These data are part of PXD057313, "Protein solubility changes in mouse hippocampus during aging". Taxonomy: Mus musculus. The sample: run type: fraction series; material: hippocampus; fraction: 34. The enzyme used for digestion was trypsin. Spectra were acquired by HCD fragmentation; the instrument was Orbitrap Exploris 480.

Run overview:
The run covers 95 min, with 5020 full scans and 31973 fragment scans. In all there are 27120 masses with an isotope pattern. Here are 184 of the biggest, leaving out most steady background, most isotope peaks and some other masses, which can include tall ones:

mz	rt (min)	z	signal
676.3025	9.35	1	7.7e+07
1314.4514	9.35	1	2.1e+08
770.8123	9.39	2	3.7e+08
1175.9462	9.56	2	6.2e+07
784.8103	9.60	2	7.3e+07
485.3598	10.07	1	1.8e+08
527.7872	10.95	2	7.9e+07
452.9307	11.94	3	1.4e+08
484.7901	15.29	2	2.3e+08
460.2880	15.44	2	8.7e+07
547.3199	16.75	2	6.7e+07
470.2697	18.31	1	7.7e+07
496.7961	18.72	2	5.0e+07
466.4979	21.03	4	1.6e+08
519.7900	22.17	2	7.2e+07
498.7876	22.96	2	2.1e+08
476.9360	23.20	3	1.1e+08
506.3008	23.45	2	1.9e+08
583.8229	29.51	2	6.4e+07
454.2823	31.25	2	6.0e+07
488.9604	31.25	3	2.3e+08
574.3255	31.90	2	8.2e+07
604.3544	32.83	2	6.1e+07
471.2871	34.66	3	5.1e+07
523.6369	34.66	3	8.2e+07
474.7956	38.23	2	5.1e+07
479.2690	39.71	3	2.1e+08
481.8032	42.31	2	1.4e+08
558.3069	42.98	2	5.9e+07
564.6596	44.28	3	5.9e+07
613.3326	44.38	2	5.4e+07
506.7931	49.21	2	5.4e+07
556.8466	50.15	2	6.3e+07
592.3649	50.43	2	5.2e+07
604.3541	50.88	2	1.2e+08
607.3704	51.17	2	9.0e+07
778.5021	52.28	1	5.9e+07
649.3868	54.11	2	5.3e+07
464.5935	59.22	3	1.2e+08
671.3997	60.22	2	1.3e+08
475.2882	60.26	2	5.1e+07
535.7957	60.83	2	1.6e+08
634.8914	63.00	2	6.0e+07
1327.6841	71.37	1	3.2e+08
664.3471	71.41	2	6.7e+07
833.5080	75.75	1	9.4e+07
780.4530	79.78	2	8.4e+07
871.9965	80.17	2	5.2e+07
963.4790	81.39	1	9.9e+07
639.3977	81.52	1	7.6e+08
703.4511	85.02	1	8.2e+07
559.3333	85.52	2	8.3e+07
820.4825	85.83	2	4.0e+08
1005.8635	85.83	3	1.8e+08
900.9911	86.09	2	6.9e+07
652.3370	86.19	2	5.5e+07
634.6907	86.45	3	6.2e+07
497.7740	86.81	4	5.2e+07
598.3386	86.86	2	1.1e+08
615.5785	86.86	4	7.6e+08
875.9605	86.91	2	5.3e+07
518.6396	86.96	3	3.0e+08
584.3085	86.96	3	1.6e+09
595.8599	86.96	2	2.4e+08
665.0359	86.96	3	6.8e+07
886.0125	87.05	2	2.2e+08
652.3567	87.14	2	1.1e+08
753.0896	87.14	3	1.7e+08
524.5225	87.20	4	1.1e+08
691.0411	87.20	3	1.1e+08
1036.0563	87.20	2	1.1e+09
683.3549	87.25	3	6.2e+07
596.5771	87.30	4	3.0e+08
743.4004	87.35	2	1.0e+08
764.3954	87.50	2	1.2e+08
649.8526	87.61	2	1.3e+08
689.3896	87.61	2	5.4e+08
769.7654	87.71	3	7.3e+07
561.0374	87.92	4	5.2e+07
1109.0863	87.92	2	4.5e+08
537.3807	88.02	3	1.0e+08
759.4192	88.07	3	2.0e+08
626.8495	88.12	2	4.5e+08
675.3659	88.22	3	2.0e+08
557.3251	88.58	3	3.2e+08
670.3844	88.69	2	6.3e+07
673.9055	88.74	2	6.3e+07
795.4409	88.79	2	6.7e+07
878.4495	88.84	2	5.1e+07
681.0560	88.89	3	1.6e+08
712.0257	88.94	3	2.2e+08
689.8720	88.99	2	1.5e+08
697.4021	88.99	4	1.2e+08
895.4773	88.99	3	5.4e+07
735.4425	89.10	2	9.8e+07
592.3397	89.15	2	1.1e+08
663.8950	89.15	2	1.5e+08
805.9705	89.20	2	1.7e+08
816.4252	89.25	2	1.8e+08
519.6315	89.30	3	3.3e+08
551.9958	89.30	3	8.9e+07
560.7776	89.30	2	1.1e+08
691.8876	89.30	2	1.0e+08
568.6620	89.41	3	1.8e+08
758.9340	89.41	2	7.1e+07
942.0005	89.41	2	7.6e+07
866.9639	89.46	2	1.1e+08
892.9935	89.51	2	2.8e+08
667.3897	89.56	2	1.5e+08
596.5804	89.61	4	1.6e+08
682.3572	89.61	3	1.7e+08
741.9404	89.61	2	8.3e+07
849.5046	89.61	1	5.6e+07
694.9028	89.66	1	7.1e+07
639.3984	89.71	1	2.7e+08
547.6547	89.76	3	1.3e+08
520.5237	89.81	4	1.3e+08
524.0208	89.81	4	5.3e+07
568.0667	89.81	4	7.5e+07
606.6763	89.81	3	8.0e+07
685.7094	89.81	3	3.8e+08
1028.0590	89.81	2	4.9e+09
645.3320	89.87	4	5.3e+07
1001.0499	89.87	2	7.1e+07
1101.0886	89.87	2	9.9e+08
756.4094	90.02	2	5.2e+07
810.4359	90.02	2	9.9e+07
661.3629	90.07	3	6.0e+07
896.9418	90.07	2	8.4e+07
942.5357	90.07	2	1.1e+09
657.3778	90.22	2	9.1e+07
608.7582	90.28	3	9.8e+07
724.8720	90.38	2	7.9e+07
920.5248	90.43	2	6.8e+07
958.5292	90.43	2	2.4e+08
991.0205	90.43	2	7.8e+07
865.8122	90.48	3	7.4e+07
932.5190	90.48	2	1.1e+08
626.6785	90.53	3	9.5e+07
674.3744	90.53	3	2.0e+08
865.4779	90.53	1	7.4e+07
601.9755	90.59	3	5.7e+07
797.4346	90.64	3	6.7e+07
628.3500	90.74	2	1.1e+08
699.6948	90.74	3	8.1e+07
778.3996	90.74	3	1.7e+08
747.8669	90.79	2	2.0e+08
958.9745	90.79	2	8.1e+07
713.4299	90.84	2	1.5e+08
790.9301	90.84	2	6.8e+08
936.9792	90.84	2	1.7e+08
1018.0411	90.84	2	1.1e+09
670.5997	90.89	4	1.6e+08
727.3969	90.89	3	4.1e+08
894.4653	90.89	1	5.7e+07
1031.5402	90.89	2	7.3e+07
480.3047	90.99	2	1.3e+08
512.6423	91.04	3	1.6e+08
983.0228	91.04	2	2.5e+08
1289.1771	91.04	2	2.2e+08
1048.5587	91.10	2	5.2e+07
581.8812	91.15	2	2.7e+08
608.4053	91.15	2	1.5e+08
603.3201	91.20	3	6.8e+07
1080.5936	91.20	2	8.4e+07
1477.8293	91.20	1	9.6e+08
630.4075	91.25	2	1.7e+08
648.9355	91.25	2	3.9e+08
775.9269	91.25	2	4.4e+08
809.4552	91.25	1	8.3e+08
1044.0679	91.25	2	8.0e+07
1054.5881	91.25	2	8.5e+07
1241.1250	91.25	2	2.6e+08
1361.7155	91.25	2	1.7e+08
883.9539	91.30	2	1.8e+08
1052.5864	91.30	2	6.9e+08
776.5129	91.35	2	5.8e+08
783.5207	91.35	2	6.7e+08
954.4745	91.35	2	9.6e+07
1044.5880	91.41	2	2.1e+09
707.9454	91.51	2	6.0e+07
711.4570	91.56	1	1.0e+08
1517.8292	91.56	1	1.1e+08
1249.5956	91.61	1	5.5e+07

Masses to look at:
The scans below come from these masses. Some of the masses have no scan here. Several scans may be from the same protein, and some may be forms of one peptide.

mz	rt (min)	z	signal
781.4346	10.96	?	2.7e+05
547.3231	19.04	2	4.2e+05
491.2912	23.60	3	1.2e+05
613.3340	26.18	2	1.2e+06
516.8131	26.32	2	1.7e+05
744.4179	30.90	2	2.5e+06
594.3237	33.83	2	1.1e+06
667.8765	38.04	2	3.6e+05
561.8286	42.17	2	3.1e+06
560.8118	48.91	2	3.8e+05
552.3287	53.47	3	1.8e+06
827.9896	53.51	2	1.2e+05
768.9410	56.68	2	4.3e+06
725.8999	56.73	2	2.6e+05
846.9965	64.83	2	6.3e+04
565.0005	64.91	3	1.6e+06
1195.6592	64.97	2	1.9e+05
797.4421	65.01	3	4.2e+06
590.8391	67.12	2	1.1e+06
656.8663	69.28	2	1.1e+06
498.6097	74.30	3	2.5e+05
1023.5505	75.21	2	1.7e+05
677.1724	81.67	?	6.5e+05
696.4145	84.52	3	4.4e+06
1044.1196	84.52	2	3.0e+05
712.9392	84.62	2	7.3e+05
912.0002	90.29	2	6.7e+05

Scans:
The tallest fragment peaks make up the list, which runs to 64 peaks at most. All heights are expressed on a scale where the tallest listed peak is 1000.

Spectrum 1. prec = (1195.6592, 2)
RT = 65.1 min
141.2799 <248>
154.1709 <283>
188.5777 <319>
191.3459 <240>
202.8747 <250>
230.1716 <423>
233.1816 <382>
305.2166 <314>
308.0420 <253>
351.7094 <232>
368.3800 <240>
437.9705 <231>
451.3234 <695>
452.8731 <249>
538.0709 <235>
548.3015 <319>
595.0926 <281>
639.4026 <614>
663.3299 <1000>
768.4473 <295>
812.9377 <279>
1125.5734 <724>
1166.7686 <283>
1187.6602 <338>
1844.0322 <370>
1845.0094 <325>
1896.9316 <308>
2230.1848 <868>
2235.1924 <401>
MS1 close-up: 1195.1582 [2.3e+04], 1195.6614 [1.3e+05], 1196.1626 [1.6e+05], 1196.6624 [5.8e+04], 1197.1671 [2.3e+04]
Rank 1: [TMTpro]-QDDLGK[TMTpro]GGNEESTK[TMTpro] (0.90)
Protein: Superoxide dismutase [Cu-Zn] (Sod1, P08228)
What each peak is: 663.3299 -> b3, 1125.5734 -> y8, 451.3234 -> y1, 639.4026 -> y3, 548.3015 -> b2, 305.2166 -> tag ion, 768.4473 -> y4

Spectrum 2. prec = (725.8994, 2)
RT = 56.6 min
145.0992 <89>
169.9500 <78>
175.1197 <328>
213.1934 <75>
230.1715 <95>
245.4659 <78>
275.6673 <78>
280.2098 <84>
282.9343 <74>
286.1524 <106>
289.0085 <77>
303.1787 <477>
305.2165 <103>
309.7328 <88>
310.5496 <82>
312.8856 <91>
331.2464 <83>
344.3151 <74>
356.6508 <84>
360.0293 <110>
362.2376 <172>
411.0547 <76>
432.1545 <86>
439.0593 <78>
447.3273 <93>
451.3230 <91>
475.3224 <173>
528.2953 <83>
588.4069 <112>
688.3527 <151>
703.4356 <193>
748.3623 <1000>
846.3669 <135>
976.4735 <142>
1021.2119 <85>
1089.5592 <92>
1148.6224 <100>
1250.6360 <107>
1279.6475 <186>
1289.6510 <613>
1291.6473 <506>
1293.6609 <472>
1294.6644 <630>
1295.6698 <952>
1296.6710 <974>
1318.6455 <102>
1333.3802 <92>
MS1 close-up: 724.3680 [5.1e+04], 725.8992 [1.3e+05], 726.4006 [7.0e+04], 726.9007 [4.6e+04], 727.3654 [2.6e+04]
Rank 1: [TMTpro]-GIIDSTAGEQR (0.99)
Protein: Calcium-transporting ATPase (Atp2b4, E9Q828)
What each peak is: 748.3623 -> y7, 303.1787 -> y2, 175.1197 -> y1, 703.4356 -> b4, 475.3224 -> b2, 362.2376 -> b1, 976.4735 -> y9, 846.3669 -> y8-NH3, 588.4069 -> b3, 286.1524 -> y2-NH3, 305.2165 -> tag ion, 1148.6224 -> b9, 447.3273 -> a2, 1089.5592 -> y10

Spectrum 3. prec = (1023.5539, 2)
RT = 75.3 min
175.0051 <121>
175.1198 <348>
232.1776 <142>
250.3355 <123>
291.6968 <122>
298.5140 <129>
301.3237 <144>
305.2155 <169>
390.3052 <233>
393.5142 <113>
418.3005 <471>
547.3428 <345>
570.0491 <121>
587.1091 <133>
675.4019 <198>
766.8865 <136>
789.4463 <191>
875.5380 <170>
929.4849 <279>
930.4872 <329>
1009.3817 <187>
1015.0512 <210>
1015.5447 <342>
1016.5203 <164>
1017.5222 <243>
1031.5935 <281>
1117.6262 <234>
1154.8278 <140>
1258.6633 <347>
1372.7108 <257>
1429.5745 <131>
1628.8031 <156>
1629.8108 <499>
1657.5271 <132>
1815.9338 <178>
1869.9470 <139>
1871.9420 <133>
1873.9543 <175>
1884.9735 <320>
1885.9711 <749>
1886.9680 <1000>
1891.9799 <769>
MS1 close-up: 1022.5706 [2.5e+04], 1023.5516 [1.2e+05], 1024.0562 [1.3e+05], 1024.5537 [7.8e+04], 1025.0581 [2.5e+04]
Rank 1: [TMTpro]-IEQNLQSPTQQQTAR (0.99)
Protein: Serine/threonine-protein kinase ULK1 (Ulk1, O70405)
What each peak is: 418.3005 -> b1, 175.1198 -> y1, 547.3428 -> b2, 1015.5447 -> parent-NH3 2+ isotope, 930.4872 -> y8 isotope, 929.4849 -> y8, 1117.6262 -> b7, 390.3052 -> a1, 1015.0512 -> parent-NH3 2+, 675.4019 -> b3, 789.4463 -> b4, 305.2155 -> tag ion, 1016.5203 -> y9, 1628.8031 -> y14

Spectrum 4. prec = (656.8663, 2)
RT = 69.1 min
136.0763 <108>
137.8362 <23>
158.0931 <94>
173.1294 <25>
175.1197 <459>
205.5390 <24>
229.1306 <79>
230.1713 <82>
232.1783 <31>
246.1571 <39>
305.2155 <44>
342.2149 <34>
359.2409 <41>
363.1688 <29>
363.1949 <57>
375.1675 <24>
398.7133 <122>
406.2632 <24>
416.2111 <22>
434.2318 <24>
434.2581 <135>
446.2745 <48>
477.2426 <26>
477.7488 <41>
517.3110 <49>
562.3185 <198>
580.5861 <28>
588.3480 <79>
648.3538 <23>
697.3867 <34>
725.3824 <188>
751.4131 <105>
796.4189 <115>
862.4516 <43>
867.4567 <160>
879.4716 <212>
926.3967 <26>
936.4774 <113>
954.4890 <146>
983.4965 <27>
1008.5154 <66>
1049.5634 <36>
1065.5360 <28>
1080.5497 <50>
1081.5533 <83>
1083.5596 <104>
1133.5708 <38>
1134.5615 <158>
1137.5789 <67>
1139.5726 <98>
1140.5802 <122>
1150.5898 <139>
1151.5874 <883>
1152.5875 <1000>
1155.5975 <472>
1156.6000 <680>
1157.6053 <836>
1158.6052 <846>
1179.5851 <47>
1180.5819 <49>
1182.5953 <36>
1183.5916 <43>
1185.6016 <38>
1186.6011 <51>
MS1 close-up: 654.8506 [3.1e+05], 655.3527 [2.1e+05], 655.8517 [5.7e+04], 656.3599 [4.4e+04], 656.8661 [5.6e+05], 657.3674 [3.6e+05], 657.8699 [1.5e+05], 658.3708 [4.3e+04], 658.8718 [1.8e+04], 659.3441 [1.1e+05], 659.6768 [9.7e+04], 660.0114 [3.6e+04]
Rank 1: [TMTpro]-EQYAASLAR (0.99)
Protein: Microtubule-actin cross-linking factor 1, isoforms 1/2/3/4 (Macf1, Q9QXZ0)
What each peak is: 175.1197 -> y1, 879.4716 -> y8, 562.3185 -> b2, 725.3824 -> b3, 867.4567 -> b5, 954.4890 -> b6, 434.2581 -> b1, 796.4189 -> b4, 936.4774 -> b6-H2O, 136.0763 -> immonium Y, 751.4131 -> y7, 158.0931 -> y1-NH3, 229.1306 -> y2-NH3, 588.3480 -> y6, 517.3110 -> y5, 446.2745 -> y4, 305.2155 -> tag ion, 862.4516 -> y8-NH3, 359.2409 -> y3, 246.1571 -> y2, 1049.5634 -> b7-H2O, 342.2149 -> y3-NH3, 697.3867 -> a3, 363.1688 -> internal QYA, 406.2632 -> a1, 648.3538 -> parent-NH3 2+

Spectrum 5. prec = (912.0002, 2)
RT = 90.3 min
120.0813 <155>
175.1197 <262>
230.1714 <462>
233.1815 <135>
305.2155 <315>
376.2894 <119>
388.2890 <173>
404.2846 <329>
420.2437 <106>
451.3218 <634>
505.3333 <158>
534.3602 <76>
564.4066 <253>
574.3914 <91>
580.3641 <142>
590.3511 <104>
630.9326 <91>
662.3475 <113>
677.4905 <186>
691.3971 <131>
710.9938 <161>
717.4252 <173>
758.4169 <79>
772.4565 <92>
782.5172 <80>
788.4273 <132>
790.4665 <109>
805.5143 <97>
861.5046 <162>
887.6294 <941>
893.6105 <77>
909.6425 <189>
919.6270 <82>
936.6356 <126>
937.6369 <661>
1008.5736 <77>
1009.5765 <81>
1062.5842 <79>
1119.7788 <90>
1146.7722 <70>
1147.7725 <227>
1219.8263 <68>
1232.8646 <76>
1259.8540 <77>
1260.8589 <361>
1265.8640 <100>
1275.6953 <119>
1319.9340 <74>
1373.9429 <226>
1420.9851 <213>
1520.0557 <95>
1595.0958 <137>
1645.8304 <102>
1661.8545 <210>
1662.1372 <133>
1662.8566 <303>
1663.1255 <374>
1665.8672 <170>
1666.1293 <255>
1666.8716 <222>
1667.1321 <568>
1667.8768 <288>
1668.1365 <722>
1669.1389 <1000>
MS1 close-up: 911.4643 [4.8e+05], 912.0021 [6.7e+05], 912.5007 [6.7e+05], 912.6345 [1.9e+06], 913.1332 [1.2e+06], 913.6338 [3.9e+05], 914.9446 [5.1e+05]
Rank 1: [TMTpro]-NENVATLSVSSLER (0.90)
Protein: Adhesion G protein-coupled receptor B1 (Adgrb1, Q3UHD1)
What each peak is: 305.2155 -> tag ion, 175.1197 -> y1, 1275.6953 -> y12, 662.3475 -> b3, 1062.5842 -> y10

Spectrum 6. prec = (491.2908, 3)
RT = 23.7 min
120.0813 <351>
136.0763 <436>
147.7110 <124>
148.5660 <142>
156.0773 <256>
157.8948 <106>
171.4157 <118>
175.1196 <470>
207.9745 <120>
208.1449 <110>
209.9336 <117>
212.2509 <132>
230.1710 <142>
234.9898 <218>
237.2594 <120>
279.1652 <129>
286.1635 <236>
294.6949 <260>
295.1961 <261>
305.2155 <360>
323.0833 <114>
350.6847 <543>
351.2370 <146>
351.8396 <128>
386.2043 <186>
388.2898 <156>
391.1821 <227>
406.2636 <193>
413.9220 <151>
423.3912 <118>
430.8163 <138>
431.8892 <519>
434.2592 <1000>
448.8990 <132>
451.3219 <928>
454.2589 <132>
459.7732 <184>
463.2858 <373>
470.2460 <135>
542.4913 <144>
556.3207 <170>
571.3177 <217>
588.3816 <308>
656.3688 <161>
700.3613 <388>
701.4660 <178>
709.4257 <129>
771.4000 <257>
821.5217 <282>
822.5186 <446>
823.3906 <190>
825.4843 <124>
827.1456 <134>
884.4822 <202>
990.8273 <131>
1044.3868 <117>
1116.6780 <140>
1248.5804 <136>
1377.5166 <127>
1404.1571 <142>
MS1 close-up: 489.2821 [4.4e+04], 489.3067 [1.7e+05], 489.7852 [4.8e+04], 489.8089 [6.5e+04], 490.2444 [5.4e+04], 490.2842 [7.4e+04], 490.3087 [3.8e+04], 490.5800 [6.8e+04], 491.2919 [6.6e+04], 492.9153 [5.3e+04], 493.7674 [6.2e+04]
Rank 1: [TMTpro]-EHEALHK[TMTpro] (0.99)
Protein: Phosphatidylinositide phosphatase SAC2 (Inpp5f, Q8CDA1)
What each peak is: 434.2592 -> b1, 451.3219 -> y1, 350.6847 -> b3 2+, 700.3613 -> b3, 305.2155 -> tag ion, 588.3816 -> y2, 294.6949 -> y2 2+, 771.4000 -> b4, 286.1635 -> b2 2+, 571.3177 -> b2, 884.4822 -> b5, 406.2636 -> a1, 386.2043 -> b4 2+, 701.4660 -> y3, 351.2370 -> y3 2+

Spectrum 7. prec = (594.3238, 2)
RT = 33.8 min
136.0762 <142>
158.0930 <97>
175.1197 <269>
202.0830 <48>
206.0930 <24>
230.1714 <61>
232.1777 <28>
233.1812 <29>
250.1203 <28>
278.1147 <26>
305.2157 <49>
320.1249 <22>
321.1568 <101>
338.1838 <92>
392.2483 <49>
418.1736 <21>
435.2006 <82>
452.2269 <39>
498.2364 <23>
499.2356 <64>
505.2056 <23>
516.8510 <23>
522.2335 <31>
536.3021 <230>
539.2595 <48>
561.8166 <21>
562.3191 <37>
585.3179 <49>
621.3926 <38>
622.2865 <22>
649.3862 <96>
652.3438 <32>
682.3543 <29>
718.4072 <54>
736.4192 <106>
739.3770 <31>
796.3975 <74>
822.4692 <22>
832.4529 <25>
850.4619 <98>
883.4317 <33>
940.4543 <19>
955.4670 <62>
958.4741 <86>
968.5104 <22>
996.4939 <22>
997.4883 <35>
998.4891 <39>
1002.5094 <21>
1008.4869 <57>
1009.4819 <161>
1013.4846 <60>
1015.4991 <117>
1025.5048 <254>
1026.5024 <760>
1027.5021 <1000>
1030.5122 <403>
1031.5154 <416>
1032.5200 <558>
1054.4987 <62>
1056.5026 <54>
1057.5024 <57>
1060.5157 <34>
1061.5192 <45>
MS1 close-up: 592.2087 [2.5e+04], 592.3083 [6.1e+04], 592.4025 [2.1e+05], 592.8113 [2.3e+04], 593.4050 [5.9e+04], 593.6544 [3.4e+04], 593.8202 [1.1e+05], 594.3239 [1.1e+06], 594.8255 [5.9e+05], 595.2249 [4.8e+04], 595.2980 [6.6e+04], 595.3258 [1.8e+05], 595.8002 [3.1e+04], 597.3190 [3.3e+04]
Rank 1: [TMTpro]-SGSISNYR (0.99)
Protein: 5'-AMP-activated protein kinase catalytic subunit alpha-1 (Prkaa1, Q5EG47)
What each peak is: 175.1197 -> y1, 536.3021 -> b3, 136.0762 -> immonium Y, 736.4192 -> b5, 321.1568 -> y2-NH3, 850.4619 -> b6, 158.0930 -> y1-NH3, 649.3862 -> b4, 338.1838 -> y2, 435.2006 -> y3-NH3, 796.3975 -> y7, 718.4072 -> b5-H2O, 392.2483 -> b1, 305.2157 -> tag ion, 585.3179 -> parent-H2O 2+, 539.2595 -> y4, 452.2269 -> y3, 621.3926 -> a4, 652.3438 -> y5, 522.2335 -> y4-NH3, 739.3770 -> y6, 832.4529 -> b6-H2O, 822.4692 -> a6, 996.4939 -> b7-NH3

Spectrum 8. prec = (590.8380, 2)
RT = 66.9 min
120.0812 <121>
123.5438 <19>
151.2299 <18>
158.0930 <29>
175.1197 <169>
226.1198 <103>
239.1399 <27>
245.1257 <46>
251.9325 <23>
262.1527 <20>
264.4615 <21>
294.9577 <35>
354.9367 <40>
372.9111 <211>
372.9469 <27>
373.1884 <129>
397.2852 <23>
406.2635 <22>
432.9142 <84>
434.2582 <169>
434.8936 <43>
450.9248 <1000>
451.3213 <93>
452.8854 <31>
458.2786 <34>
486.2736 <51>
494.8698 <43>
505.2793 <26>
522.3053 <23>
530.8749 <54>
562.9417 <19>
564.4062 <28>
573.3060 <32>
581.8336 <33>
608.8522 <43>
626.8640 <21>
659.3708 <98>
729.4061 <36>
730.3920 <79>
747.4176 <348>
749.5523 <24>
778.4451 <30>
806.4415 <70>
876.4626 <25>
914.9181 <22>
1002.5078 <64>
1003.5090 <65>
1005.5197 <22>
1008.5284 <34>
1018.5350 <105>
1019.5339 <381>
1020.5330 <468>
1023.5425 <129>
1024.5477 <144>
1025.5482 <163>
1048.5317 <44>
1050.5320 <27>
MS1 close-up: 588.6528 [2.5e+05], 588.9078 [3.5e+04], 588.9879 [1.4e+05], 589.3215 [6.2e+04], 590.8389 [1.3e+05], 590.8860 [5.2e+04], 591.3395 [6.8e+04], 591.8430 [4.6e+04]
Rank 1: [TMTpro]-EPQFISR (0.95)
Protein: Vitronectin (Vtn, P29788)
What each peak is: 747.4176 -> y6, 175.1197 -> y1, 434.2582 -> b1, 373.1884 -> internal PQF, 120.0812 -> immonium F, 659.3708 -> b3, 730.3920 -> y6-NH3, 806.4415 -> b4, 486.2736 -> internal PQFI, 245.1257 -> y2-NH3, 729.4061 -> y6-H2O, 581.8336 -> parent-H2O 2+, 573.3060 -> internal PQFIS, 778.4451 -> a4, 158.0930 -> y1-NH3, 505.2793 -> y4-NH3, 522.3053 -> y4, 406.2635 -> a1, 262.1527 -> y2

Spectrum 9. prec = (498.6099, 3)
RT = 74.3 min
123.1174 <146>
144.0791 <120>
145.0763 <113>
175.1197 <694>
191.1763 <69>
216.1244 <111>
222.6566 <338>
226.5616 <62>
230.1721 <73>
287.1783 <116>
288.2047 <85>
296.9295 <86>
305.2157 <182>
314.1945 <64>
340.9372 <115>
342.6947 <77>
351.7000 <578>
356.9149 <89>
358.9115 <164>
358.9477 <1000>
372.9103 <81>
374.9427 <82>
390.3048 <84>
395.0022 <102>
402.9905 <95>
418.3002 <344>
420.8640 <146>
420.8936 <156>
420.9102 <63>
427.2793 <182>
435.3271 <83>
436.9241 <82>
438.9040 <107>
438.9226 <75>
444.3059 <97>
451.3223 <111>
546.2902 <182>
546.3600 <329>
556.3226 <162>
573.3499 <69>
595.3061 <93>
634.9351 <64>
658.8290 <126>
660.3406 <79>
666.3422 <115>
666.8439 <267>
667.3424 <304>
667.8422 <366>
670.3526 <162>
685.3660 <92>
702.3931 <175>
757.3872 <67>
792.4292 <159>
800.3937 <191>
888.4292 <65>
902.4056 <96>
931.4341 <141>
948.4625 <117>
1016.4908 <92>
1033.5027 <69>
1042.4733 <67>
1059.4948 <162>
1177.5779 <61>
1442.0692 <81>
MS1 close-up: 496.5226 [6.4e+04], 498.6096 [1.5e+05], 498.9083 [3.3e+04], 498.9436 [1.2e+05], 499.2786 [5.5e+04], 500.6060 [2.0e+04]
Rank 1: [TMTpro]-LQMDEELRR (0.99)
Protein: Genetic suppressor element 1 (Gse1, Q3U3C9)
What each peak is: 175.1197 -> y1, 351.7000 -> y5 2+, 418.3002 -> b1, 222.6566 -> y3 2+, 546.3600 -> b2, 800.3937 -> y6-NH3, 427.2793 -> y3-NH3, 305.2157 -> tag ion, 702.3931 -> y5, 556.3226 -> y4-NH3, 1059.4948 -> y8-NH3, 792.4292 -> b4, 931.4341 -> y7-NH3, 948.4625 -> y7, 287.1783 -> y4 2+, 444.3059 -> y3, 685.3660 -> y5-NH3, 390.3048 -> a1, 342.6947 -> y5-H2O 2+, 573.3499 -> y4, 314.1945 -> y2-NH3

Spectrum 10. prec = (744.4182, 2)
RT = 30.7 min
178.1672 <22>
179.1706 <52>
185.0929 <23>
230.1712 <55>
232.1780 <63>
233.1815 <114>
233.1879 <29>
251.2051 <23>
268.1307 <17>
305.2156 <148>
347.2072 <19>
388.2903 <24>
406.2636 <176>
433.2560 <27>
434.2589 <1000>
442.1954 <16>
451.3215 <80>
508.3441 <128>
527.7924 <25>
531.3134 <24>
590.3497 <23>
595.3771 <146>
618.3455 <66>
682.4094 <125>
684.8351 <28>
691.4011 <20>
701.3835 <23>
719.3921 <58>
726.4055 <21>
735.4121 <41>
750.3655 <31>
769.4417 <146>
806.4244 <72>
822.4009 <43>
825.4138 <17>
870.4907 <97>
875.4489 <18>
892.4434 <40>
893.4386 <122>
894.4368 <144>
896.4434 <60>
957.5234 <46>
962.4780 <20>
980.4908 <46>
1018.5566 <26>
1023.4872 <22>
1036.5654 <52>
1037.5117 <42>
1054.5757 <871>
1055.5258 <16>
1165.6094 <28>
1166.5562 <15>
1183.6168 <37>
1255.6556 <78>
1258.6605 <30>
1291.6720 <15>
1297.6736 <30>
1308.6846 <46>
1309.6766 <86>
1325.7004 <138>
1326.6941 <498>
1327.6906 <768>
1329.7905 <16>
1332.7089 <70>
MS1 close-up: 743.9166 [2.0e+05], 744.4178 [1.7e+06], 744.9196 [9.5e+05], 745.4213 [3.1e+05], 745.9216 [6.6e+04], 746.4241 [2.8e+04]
Rank 1: [TMTpro]-EPSTSSSGK[TMTpro] (0.99)
Protein: SH3 and multiple ankyrin repeat domains protein 2 (Shank2, Q80Z38)
What each peak is: 434.2589 -> b1, 1054.5757 -> y8, 406.2636 -> a1, 305.2156 -> tag ion, 769.4417 -> y5, 595.3771 -> y3, 508.3441 -> y2, 682.4094 -> y4, 870.4907 -> y6, 451.3215 -> y1, 806.4244 -> b5, 618.3455 -> b3, 719.3921 -> b4, 1036.5654 -> y8-H2O, 957.5234 -> y7, 980.4908 -> b7, 1037.5117 -> b8, 735.4121 -> parent-H2O 2+, 527.7924 -> y8 2+, 531.3134 -> b2, 185.0929 -> internal PS, 590.3497 -> a3, 701.3835 -> b4-H2O, 962.4780 -> b7-H2O, 691.4011 -> a4, 875.4489 -> b6-H2O

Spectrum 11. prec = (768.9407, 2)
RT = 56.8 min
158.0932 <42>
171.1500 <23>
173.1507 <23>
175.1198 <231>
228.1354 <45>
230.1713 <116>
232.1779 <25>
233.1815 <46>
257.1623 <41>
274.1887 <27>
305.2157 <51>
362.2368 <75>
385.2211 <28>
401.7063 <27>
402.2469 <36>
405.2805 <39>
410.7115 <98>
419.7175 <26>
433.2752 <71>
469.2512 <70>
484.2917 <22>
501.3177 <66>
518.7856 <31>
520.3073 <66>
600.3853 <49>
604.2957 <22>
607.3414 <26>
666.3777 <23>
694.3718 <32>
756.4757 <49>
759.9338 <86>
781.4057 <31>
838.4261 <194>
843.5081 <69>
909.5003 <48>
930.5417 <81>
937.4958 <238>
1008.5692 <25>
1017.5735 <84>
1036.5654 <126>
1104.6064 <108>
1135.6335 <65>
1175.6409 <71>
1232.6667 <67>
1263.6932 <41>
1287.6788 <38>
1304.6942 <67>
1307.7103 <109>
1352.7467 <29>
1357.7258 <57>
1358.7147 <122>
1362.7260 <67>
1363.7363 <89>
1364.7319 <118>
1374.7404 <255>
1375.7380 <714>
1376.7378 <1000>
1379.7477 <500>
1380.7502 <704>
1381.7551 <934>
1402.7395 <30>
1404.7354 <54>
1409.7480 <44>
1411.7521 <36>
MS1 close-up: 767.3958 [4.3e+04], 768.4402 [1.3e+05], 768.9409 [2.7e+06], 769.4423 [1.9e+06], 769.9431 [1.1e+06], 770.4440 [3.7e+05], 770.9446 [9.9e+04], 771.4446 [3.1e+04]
Rank 1: [TMTpro]-GASSSSGVVVQVR (0.99)
Protein: Protein stum homolog (Stum, Q0VBF8)
What each peak is: 937.4958 -> b8, 175.1198 -> y1, 838.4261 -> b7, 1036.5654 -> b9, 1104.6064 -> y11, 759.9338 -> parent-H2O 2+, 1017.5735 -> y10, 930.5417 -> y9, 362.2368 -> b1, 433.2752 -> b2, 1175.6409 -> y12, 843.5081 -> y8, 501.3177 -> y4, 520.3073 -> b3, 1135.6335 -> b10, 305.2157 -> tag ion, 600.3853 -> y5, 756.4757 -> y7, 909.5003 -> a8, 158.0932 -> y1-NH3, 1263.6932 -> b11, 257.1623 -> y2-NH3, 405.2805 -> a2, 402.2469 -> y3, 694.3718 -> b5, 781.4057 -> b6, 385.2211 -> y3-NH3, 274.1887 -> y2, 607.3414 -> b4, 1008.5692 -> a9, 666.3777 -> a5, 484.2917 -> y4-NH3

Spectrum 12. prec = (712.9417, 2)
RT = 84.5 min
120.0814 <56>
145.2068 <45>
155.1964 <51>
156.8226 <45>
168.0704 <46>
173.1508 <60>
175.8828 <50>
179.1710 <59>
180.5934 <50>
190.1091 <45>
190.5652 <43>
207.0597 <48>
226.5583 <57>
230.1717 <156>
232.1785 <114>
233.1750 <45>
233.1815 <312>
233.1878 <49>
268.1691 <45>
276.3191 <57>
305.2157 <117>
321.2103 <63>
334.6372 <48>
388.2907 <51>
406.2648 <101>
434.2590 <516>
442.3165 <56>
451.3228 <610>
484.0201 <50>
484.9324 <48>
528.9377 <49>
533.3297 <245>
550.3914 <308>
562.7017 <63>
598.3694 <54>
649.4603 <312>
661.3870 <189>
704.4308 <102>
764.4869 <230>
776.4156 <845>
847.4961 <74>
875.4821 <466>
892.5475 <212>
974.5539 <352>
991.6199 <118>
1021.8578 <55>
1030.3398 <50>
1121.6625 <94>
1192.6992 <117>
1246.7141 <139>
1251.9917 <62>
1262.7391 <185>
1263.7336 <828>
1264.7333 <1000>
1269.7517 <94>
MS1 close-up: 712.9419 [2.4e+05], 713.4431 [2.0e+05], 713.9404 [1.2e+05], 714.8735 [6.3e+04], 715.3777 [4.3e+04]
Rank 1: [TMTpro]-EVQDVVK[TMTpro] (0.90)
Protein: Adhesion G protein-coupled receptor B2 (Adgrb2, Q8CGM1)
What each peak is: 776.4156 -> b4, 451.3228 -> y1, 434.2590 -> b1, 875.4821 -> b5, 974.5539 -> b6, 649.4603 -> y3, 550.3914 -> y2, 533.3297 -> b2, 764.4869 -> y4, 892.5475 -> y5, 661.3870 -> b3, 991.6199 -> y6, 305.2157 -> tag ion, 704.4308 -> parent-NH3 2+, 406.2648 -> a1

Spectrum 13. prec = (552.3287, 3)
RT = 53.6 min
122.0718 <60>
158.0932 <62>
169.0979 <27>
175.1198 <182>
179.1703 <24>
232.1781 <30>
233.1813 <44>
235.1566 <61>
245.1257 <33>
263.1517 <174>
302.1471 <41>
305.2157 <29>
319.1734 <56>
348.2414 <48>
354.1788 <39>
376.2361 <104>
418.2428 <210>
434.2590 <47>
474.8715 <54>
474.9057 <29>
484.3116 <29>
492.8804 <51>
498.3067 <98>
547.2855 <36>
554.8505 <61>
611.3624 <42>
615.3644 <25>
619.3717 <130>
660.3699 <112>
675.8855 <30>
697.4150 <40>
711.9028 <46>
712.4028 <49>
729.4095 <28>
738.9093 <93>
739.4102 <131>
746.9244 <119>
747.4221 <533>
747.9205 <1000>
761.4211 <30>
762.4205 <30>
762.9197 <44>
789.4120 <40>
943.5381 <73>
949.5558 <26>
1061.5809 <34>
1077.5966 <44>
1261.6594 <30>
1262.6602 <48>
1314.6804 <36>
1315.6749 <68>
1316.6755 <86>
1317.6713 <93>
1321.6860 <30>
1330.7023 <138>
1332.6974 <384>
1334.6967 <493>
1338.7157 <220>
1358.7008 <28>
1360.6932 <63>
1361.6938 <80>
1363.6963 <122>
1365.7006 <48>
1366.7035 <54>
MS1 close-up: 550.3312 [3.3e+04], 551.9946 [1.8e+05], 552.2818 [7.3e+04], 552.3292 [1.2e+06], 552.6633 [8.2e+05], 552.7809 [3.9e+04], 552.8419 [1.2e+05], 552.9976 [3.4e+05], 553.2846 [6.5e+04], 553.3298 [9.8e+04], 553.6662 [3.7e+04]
Rank 1: [TMTpro]-EK[TMTpro]VSGQVGSR (0.90)
Protein: E3 ubiquitin-protein ligase MIB1 (Mib1, Q80SY4)
What each peak is: 418.2428 -> y4, 175.1198 -> y1, 619.3717 -> b6 2+, 158.0932 -> y1-NH3, 319.1734 -> y3, 434.2590 -> b1, 611.3624 -> y9 2+, 302.1471 -> y3-NH3, 697.4150 -> b8 2+, 789.4120 -> y8, 245.1257 -> y2-NH3, 305.2157 -> tag ion

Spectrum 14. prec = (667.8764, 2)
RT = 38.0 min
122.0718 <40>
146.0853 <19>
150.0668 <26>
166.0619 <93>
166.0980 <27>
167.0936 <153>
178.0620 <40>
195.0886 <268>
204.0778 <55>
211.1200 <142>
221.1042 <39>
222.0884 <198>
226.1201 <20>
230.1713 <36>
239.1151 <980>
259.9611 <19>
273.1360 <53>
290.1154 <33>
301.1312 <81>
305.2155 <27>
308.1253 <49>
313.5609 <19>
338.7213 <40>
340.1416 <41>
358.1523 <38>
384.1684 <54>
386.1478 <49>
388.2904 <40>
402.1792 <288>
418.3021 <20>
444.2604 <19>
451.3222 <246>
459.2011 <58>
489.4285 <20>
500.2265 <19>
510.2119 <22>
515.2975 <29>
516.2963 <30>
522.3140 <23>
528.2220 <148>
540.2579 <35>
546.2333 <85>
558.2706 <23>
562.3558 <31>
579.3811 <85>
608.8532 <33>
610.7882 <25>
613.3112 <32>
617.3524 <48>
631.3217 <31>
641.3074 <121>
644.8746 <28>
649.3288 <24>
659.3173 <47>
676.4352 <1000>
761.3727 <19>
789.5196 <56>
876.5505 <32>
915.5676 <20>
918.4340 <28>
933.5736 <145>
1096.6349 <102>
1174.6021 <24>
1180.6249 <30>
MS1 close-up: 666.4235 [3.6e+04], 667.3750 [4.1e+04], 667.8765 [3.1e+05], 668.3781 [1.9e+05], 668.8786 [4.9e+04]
Rank 1: [Acetyl]-MTDRLPQK[TMTpro] (0.95)
Protein: Uncharacterized protein (Q3UE27)
What each peak is: 676.4352 -> y3, 451.3222 -> y1, 528.2220 -> b4-H2O, 641.3074 -> b5-H2O, 579.3811 -> y2, 546.2333 -> b4, 789.5196 -> y4, 659.3173 -> b5, 631.3217 -> a5, 562.3558 -> y2-NH3, 305.2155 -> tag ion, 522.3140 -> y6-NH3 2+

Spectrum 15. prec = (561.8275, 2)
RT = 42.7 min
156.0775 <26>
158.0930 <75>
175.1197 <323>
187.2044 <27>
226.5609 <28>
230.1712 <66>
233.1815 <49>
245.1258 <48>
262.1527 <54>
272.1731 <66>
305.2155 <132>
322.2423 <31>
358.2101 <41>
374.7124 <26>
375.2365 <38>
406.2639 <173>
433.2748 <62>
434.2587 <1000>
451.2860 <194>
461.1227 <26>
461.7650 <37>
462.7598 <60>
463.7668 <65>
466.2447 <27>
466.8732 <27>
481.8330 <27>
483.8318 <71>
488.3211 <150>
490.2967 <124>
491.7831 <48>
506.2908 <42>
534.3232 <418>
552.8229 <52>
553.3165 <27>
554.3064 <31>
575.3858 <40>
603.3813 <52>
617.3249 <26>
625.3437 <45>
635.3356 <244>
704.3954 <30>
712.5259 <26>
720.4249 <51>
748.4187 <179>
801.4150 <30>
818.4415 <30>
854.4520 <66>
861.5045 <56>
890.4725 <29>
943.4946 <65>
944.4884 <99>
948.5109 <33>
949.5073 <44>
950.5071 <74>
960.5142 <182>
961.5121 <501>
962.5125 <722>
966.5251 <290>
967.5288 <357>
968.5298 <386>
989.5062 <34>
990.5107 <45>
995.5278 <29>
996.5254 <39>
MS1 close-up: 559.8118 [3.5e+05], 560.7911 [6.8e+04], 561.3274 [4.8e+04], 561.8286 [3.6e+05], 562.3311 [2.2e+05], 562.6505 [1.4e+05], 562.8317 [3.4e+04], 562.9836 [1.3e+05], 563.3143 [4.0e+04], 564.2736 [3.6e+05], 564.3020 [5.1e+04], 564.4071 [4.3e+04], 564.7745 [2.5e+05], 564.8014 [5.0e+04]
Rank 1: [TMTpro]-NSELLSR (0.99)
Protein: Ankyrin repeat domain-containing protein SOWAHA (Sowaha, Q8BLS7)
What each peak is: 175.1197 -> y1, 635.3356 -> b3, 748.4187 -> b4, 488.3211 -> y4, 305.2155 -> tag ion, 158.0930 -> y1-NH3, 861.5045 -> b5, 262.1527 -> y2, 552.8229 -> parent-H2O 2+, 720.4249 -> a4, 245.1258 -> y2-NH3, 506.2908 -> b2, 358.2101 -> y3-NH3, 375.2365 -> y3, 704.3954 -> y6, 553.3165 -> parent-NH3 2+, 617.3249 -> b3-H2O

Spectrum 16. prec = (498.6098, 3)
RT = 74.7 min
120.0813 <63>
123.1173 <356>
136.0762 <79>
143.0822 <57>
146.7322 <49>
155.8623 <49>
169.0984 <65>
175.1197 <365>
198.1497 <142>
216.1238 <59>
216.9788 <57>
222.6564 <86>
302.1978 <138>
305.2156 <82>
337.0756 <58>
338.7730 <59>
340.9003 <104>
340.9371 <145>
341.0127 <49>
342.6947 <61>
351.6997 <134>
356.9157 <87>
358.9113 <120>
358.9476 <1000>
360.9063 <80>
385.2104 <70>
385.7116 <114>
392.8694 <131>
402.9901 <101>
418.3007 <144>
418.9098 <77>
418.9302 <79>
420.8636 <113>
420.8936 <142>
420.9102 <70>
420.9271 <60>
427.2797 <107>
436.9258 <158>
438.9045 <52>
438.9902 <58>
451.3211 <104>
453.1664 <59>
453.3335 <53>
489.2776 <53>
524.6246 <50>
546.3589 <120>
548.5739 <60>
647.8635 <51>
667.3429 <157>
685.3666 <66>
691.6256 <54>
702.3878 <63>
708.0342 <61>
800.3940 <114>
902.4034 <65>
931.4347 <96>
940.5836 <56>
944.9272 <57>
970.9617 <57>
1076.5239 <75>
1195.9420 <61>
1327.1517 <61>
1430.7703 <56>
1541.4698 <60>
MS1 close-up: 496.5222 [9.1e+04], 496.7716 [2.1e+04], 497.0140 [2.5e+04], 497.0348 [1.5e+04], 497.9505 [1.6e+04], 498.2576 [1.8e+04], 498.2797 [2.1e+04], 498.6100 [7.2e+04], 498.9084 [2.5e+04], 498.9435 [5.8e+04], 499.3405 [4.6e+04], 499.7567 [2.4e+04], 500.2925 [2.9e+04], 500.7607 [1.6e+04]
The same precursor as scan 9 and at about the same time. Recurring here: scan 9's b1, b2, y1, y3 2+, y5 and y5 2+.
Rank 1: [TMTpro]-LQMDEELRR (0.95)
Protein: Genetic suppressor element 1 (Gse1, Q3U3C9)
What each peak is: 175.1197 -> y1, 418.3007 -> b1, 351.6997 -> y5 2+, 546.3589 -> b2, 800.3940 -> y6-NH3, 427.2797 -> y3-NH3, 931.4347 -> y7-NH3, 222.6564 -> y3 2+, 305.2156 -> tag ion, 1076.5239 -> y8, 685.3666 -> y5-NH3, 702.3878 -> y5, 342.6947 -> y5-H2O 2+

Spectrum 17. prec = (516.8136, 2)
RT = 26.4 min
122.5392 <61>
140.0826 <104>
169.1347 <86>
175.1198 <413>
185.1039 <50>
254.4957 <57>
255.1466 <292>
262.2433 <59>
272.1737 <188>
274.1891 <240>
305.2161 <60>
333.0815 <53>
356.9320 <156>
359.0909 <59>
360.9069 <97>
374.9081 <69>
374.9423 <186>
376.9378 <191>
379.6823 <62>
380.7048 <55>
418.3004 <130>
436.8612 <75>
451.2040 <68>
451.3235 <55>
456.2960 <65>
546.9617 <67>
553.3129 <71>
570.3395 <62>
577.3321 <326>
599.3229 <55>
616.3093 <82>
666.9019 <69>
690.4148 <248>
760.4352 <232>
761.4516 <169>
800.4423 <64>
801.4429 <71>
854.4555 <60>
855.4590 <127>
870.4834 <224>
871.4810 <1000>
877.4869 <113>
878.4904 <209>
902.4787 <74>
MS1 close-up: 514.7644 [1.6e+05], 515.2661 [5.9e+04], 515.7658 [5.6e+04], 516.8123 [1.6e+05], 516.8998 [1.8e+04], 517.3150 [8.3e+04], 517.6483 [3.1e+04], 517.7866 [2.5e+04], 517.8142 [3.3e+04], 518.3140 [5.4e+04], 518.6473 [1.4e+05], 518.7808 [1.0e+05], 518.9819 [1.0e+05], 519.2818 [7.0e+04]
Rank 1: [TMTpro]-SANLAPR (0.98)
Protein: SH3 and multiple ankyrin repeat domains protein 2 (Shank2, Q80Z38)
What each peak is: 175.1198 -> y1, 577.3321 -> b3, 255.1466 -> y2-NH3, 690.4148 -> b4, 272.1737 -> y2, 761.4516 -> b5, 553.3129 -> y5-NH3, 456.2960 -> y4, 570.3395 -> y5, 305.2161 -> tag ion

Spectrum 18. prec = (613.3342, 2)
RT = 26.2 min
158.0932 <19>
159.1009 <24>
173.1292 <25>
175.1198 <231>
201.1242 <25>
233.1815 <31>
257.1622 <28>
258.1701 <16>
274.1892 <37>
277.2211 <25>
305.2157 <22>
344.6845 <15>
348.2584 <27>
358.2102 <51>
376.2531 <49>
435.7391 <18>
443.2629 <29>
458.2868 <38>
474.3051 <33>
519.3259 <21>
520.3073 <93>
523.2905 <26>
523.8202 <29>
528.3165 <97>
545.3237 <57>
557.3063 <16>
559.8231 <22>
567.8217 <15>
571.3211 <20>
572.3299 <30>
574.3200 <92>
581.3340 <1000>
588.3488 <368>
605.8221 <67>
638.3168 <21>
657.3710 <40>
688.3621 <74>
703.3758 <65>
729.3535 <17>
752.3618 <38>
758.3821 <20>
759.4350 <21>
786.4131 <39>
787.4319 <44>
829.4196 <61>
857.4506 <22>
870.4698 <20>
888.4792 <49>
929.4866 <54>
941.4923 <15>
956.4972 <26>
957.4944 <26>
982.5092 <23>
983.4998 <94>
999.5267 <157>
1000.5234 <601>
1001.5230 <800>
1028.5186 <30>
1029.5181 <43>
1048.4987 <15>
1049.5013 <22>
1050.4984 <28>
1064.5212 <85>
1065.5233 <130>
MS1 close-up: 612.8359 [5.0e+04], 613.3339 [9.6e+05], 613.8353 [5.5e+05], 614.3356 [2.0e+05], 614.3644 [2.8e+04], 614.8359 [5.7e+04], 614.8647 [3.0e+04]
Rank 1: [TMTpro]-AM[Oxidation]DNVTVR (0.99)
Protein: Neurotrimin (Ntm, Q99PJ0)
What each peak is: 581.3340 -> parent-CH4SO 2+, 588.3488 -> y5, 175.1198 -> y1, 574.3200 -> b3-CH4SO, 688.3621 -> b4-CH4SO, 703.3758 -> y6, 358.2102 -> y3-NH3, 376.2531 -> b1, 888.4792 -> b6-CH4SO, 787.4319 -> b5-CH4SO, 786.4131 -> y7-CH4SO, 752.3618 -> b4, 274.1892 -> y2, 474.3051 -> y4, 257.1622 -> y2-NH3, 348.2584 -> a1, 523.2905 -> b2, 305.2157 -> tag ion, 638.3168 -> b3, 571.3211 -> y5-NH3, 158.0932 -> y1-NH3

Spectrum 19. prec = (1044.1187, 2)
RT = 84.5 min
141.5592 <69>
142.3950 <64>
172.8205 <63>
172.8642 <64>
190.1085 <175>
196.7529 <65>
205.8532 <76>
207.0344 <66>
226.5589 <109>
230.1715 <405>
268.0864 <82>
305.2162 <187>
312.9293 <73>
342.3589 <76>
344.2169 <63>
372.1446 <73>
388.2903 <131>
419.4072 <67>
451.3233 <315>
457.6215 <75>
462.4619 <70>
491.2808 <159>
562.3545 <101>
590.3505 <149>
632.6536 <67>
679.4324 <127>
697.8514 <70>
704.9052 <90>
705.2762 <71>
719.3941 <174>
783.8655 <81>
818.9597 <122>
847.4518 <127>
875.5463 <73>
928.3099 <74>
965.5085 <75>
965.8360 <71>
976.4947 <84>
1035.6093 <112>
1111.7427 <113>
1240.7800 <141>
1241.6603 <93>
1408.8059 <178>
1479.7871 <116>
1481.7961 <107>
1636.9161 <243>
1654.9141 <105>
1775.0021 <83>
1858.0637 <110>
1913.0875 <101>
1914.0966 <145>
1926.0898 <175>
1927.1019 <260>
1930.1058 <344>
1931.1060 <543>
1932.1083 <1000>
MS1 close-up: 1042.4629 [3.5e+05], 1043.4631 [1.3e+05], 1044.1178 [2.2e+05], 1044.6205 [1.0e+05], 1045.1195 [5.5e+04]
Rank 1: [TMTpro]-GEVEQEK[TMTpro]LDK[TMTpro] (0.99)
Protein: Calcium-transporting ATPase (Atp2b4, E9Q828)
What each peak is: 451.3233 -> y1, 1636.9161 -> b9, 305.2162 -> tag ion, 1408.8059 -> b7, 719.3941 -> b4, 491.2808 -> b2, 590.3505 -> b3, 1240.7800 -> y5, 847.4518 -> b5, 679.4324 -> y3, 818.9597 -> b9 2+, 1111.7427 -> y4, 1035.6093 -> parent-NH3 2+, 562.3545 -> a3, 704.9052 -> b7 2+, 976.4947 -> b6

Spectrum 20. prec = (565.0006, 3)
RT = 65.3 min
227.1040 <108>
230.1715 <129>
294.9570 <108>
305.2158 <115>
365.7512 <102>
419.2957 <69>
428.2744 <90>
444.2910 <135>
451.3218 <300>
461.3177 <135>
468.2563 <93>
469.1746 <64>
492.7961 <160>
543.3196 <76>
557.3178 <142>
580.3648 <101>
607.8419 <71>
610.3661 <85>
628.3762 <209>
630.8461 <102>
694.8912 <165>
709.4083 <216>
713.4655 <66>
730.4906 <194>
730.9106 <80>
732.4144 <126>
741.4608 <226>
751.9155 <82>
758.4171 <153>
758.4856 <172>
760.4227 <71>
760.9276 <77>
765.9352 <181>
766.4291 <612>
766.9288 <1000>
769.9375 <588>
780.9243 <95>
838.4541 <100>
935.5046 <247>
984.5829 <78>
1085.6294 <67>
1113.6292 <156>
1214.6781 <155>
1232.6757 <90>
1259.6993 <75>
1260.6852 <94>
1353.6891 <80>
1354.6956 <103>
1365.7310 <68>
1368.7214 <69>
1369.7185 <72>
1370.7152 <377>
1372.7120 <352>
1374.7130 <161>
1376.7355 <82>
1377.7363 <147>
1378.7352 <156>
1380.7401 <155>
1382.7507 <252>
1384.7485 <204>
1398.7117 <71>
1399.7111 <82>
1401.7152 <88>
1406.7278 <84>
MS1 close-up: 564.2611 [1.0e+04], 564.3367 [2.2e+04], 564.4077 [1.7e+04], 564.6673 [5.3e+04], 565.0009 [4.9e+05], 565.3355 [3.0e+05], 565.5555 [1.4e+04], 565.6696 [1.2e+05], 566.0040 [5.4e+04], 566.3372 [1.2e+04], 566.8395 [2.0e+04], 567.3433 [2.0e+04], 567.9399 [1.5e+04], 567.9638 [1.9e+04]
Rank 1: [TMTpro]-RPSLPEEEK[TMTpro] (0.99)
Protein: Adhesion G protein-coupled receptor B1 (Adgrb1, Q3UHD1)
What each peak is: 451.3218 -> y1, 935.5046 -> y5, 741.4608 -> b4-NH3, 709.4083 -> y3, 628.3762 -> b3-NH3, 730.4906 -> a4, 758.4856 -> b4, 492.7961 -> b6 2+, 1113.6292 -> b7, 557.3178 -> b7 2+, 461.3177 -> b1, 305.2158 -> tag ion, 580.3648 -> y2, 838.4541 -> y4, 468.2563 -> y5 2+, 428.2744 -> b5 2+, 1232.6757 -> y8, 984.5829 -> b6, 607.8419 -> y8-H2O 2+, 1085.6294 -> a7

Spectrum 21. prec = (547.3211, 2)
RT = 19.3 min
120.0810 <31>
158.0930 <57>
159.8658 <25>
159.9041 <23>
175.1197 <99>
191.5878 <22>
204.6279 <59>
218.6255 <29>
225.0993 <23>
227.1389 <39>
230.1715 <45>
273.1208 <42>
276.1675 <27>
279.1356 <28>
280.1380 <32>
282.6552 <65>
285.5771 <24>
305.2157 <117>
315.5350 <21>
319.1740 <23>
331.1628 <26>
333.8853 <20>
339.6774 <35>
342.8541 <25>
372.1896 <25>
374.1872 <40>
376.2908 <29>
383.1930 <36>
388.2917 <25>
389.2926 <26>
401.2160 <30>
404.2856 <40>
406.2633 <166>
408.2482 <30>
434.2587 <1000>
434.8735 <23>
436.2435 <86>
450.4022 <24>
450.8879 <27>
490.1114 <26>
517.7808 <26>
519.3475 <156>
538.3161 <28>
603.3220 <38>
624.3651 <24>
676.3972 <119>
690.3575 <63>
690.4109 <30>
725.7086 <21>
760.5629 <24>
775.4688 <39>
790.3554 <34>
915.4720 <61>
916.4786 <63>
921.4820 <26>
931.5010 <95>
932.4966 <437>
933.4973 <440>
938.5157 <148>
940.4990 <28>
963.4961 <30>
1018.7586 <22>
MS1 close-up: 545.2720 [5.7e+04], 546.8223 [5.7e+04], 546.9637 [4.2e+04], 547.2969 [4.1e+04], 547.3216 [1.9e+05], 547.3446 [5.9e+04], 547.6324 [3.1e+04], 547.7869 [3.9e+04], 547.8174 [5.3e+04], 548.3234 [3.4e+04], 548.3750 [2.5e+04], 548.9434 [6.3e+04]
Rank 1: [TMTpro]-VSGQVGSR (0.90)
Protein: E3 ubiquitin-protein ligase MIB1 (Mib1, Q80SY4)
What each peak is: 676.3972 -> b4, 305.2157 -> tag ion, 175.1197 -> y1, 690.3575 -> y7, 158.0930 -> y1-NH3, 404.2856 -> b1, 775.4688 -> b5, 603.3220 -> y6, 401.2160 -> y4-NH3, 376.2908 -> a1, 538.3161 -> parent-H2O 2+, 319.1740 -> y3

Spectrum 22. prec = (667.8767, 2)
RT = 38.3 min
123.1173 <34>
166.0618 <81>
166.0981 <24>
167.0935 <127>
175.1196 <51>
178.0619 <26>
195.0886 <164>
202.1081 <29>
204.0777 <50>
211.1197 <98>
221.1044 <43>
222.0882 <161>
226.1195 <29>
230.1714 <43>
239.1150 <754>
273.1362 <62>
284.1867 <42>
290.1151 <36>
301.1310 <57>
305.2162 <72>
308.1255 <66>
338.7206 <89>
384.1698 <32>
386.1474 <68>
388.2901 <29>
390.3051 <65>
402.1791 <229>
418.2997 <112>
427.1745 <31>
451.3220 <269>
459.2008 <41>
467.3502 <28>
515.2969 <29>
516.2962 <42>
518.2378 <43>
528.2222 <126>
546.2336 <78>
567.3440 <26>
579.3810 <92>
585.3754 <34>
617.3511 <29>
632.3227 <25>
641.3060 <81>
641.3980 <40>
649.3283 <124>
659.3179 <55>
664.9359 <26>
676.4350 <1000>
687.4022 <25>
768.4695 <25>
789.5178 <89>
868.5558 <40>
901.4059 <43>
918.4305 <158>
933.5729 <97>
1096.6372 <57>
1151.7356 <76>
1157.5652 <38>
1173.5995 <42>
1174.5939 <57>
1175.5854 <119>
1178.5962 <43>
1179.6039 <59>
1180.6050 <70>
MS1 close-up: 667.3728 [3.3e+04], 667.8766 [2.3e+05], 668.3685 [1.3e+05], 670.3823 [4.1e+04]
Same precursor as scan 14 and at about the same time. Shared peaks include scan 14's b4, b5, y1, y2, y3 and y4.
Rank 1: [Acetyl]-MTDRLPQK[TMTpro] (0.95)
Protein: Uncharacterized protein (Q3UE27)
What each peak is: 676.4350 -> y3, 451.3220 -> y1, 528.2222 -> b4-H2O, 579.3810 -> y2, 789.5178 -> y4, 641.3060 -> b5-H2O, 546.2336 -> b4, 305.2162 -> tag ion, 659.3179 -> b5, 518.2378 -> a4

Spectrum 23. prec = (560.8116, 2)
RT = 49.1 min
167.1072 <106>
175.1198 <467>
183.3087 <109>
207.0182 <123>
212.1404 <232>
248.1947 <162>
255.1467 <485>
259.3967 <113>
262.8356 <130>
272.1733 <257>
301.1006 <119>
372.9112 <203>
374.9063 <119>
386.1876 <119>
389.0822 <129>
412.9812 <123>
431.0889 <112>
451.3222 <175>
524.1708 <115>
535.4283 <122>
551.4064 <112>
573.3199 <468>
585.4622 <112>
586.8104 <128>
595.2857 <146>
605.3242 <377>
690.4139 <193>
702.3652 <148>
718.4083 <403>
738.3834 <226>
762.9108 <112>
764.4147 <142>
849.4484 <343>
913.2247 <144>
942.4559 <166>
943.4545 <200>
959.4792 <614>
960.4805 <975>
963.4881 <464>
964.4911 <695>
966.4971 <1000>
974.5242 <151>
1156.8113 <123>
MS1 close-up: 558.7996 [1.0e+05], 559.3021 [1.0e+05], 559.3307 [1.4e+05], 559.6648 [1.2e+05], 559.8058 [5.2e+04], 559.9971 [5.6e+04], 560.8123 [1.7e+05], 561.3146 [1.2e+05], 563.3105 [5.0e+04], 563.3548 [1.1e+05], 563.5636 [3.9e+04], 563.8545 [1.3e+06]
Rank 1: [TMTpro]-NEGLMPR (0.99)
Protein: NHS-like protein 1 (Nhsl1, Q8CAF4)
What each peak is: 255.1467 -> y2-NH3, 573.3199 -> y5, 175.1198 -> y1, 718.4083 -> b4, 605.3242 -> b3, 849.4484 -> b5, 272.1733 -> y2, 690.4139 -> a4, 702.3652 -> y6, 386.1876 -> y3-NH3

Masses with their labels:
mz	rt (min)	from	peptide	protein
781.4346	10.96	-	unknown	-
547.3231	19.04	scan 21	[TMTpro]-VSGQVGSR	Mib1
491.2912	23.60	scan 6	[TMTpro]-EHEALHK[TMTpro]	Inpp5f
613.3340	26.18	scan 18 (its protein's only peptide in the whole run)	[TMTpro]-AM[Oxidation]DNVTVR	Ntm (rests on one peptide)
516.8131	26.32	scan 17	[TMTpro]-SANLAPR	Shank2
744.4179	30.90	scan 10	[TMTpro]-EPSTSSSGK[TMTpro]	Shank2
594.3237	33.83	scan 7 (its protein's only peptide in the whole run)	[TMTpro]-SGSISNYR	Prkaa1 (rests on one peptide)
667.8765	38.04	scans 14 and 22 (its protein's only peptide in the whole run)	[Acetyl]-MTDRLPQK[TMTpro]	Uncharacterized protein (Q3UE27) (rests on one peptide)
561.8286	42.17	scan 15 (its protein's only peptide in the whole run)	[TMTpro]-NSELLSR	Sowaha (rests on one peptide)
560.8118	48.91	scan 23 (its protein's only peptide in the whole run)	[TMTpro]-NEGLMPR	Nhsl1 (rests on one peptide)
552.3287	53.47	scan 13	[TMTpro]-EK[TMTpro]VSGQVGSR	Mib1
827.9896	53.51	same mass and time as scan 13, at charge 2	[TMTpro]-EK[TMTpro]VSGQVGSR	Mib1
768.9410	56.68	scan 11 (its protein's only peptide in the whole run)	[TMTpro]-GASSSSGVVVQVR	Stum (rests on one peptide)
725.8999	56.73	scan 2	[TMTpro]-GIIDSTAGEQR	Atp2b4
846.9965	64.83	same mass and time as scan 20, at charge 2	[TMTpro]-RPSLPEEEK[TMTpro]	Adgrb1
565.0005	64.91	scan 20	[TMTpro]-RPSLPEEEK[TMTpro]	Adgrb1
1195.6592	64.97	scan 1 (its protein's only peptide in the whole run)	[TMTpro]-QDDLGK[TMTpro]GGNEESTK[TMTpro]	Sod1 (rests on one peptide)
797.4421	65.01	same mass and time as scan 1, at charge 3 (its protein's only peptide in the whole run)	[TMTpro]-QDDLGK[TMTpro]GGNEESTK[TMTpro]	Sod1 (rests on one peptide)
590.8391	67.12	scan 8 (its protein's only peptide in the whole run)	[TMTpro]-EPQFISR	Vtn (rests on one peptide)
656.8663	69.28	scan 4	[TMTpro]-EQYAASLAR	Macf1
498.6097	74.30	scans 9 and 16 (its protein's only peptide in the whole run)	[TMTpro]-LQMDEELRR	Gse1 (rests on one peptide)
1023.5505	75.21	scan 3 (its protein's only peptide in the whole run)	[TMTpro]-IEQNLQSPTQQQTAR	Ulk1 (rests on one peptide)
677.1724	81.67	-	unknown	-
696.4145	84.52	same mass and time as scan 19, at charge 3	[TMTpro]-GEVEQEK[TMTpro]LDK[TMTpro]	Atp2b4
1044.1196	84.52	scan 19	[TMTpro]-GEVEQEK[TMTpro]LDK[TMTpro]	Atp2b4
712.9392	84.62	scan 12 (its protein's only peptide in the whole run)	[TMTpro]-EVQDVVK[TMTpro]	Adgrb2 (rests on one peptide)
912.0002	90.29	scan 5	[TMTpro]-NENVATLSVSSLER	Adgrb1

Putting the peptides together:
- Scans 2 and 19: 2 peptides of Calcium-transporting ATPase (Atp2b4, E9Q828). These scans cover residues 737-746 and 768-778 of its 1172 residues.
- Scans 5 and 20: 2 peptides of Adhesion G protein-coupled receptor B1 (Adgrb1, Q3UHD1). These scans cover residues 1255-1263 and 1457-1470 of its 1582 residues.
- Scans 10 and 17: 2 peptides of SH3 and multiple ankyrin repeat domains protein 2 (Shank2, Q80Z38). These scans cover residues 664-672 and 1279-1285 of its 1476 residues.
- Scans 13 and 21: 2 peptides of E3 ubiquitin-protein ligase MIB1 (Mib1, Q80SY4). These scans cover residues 795-804 of its 1006 residues.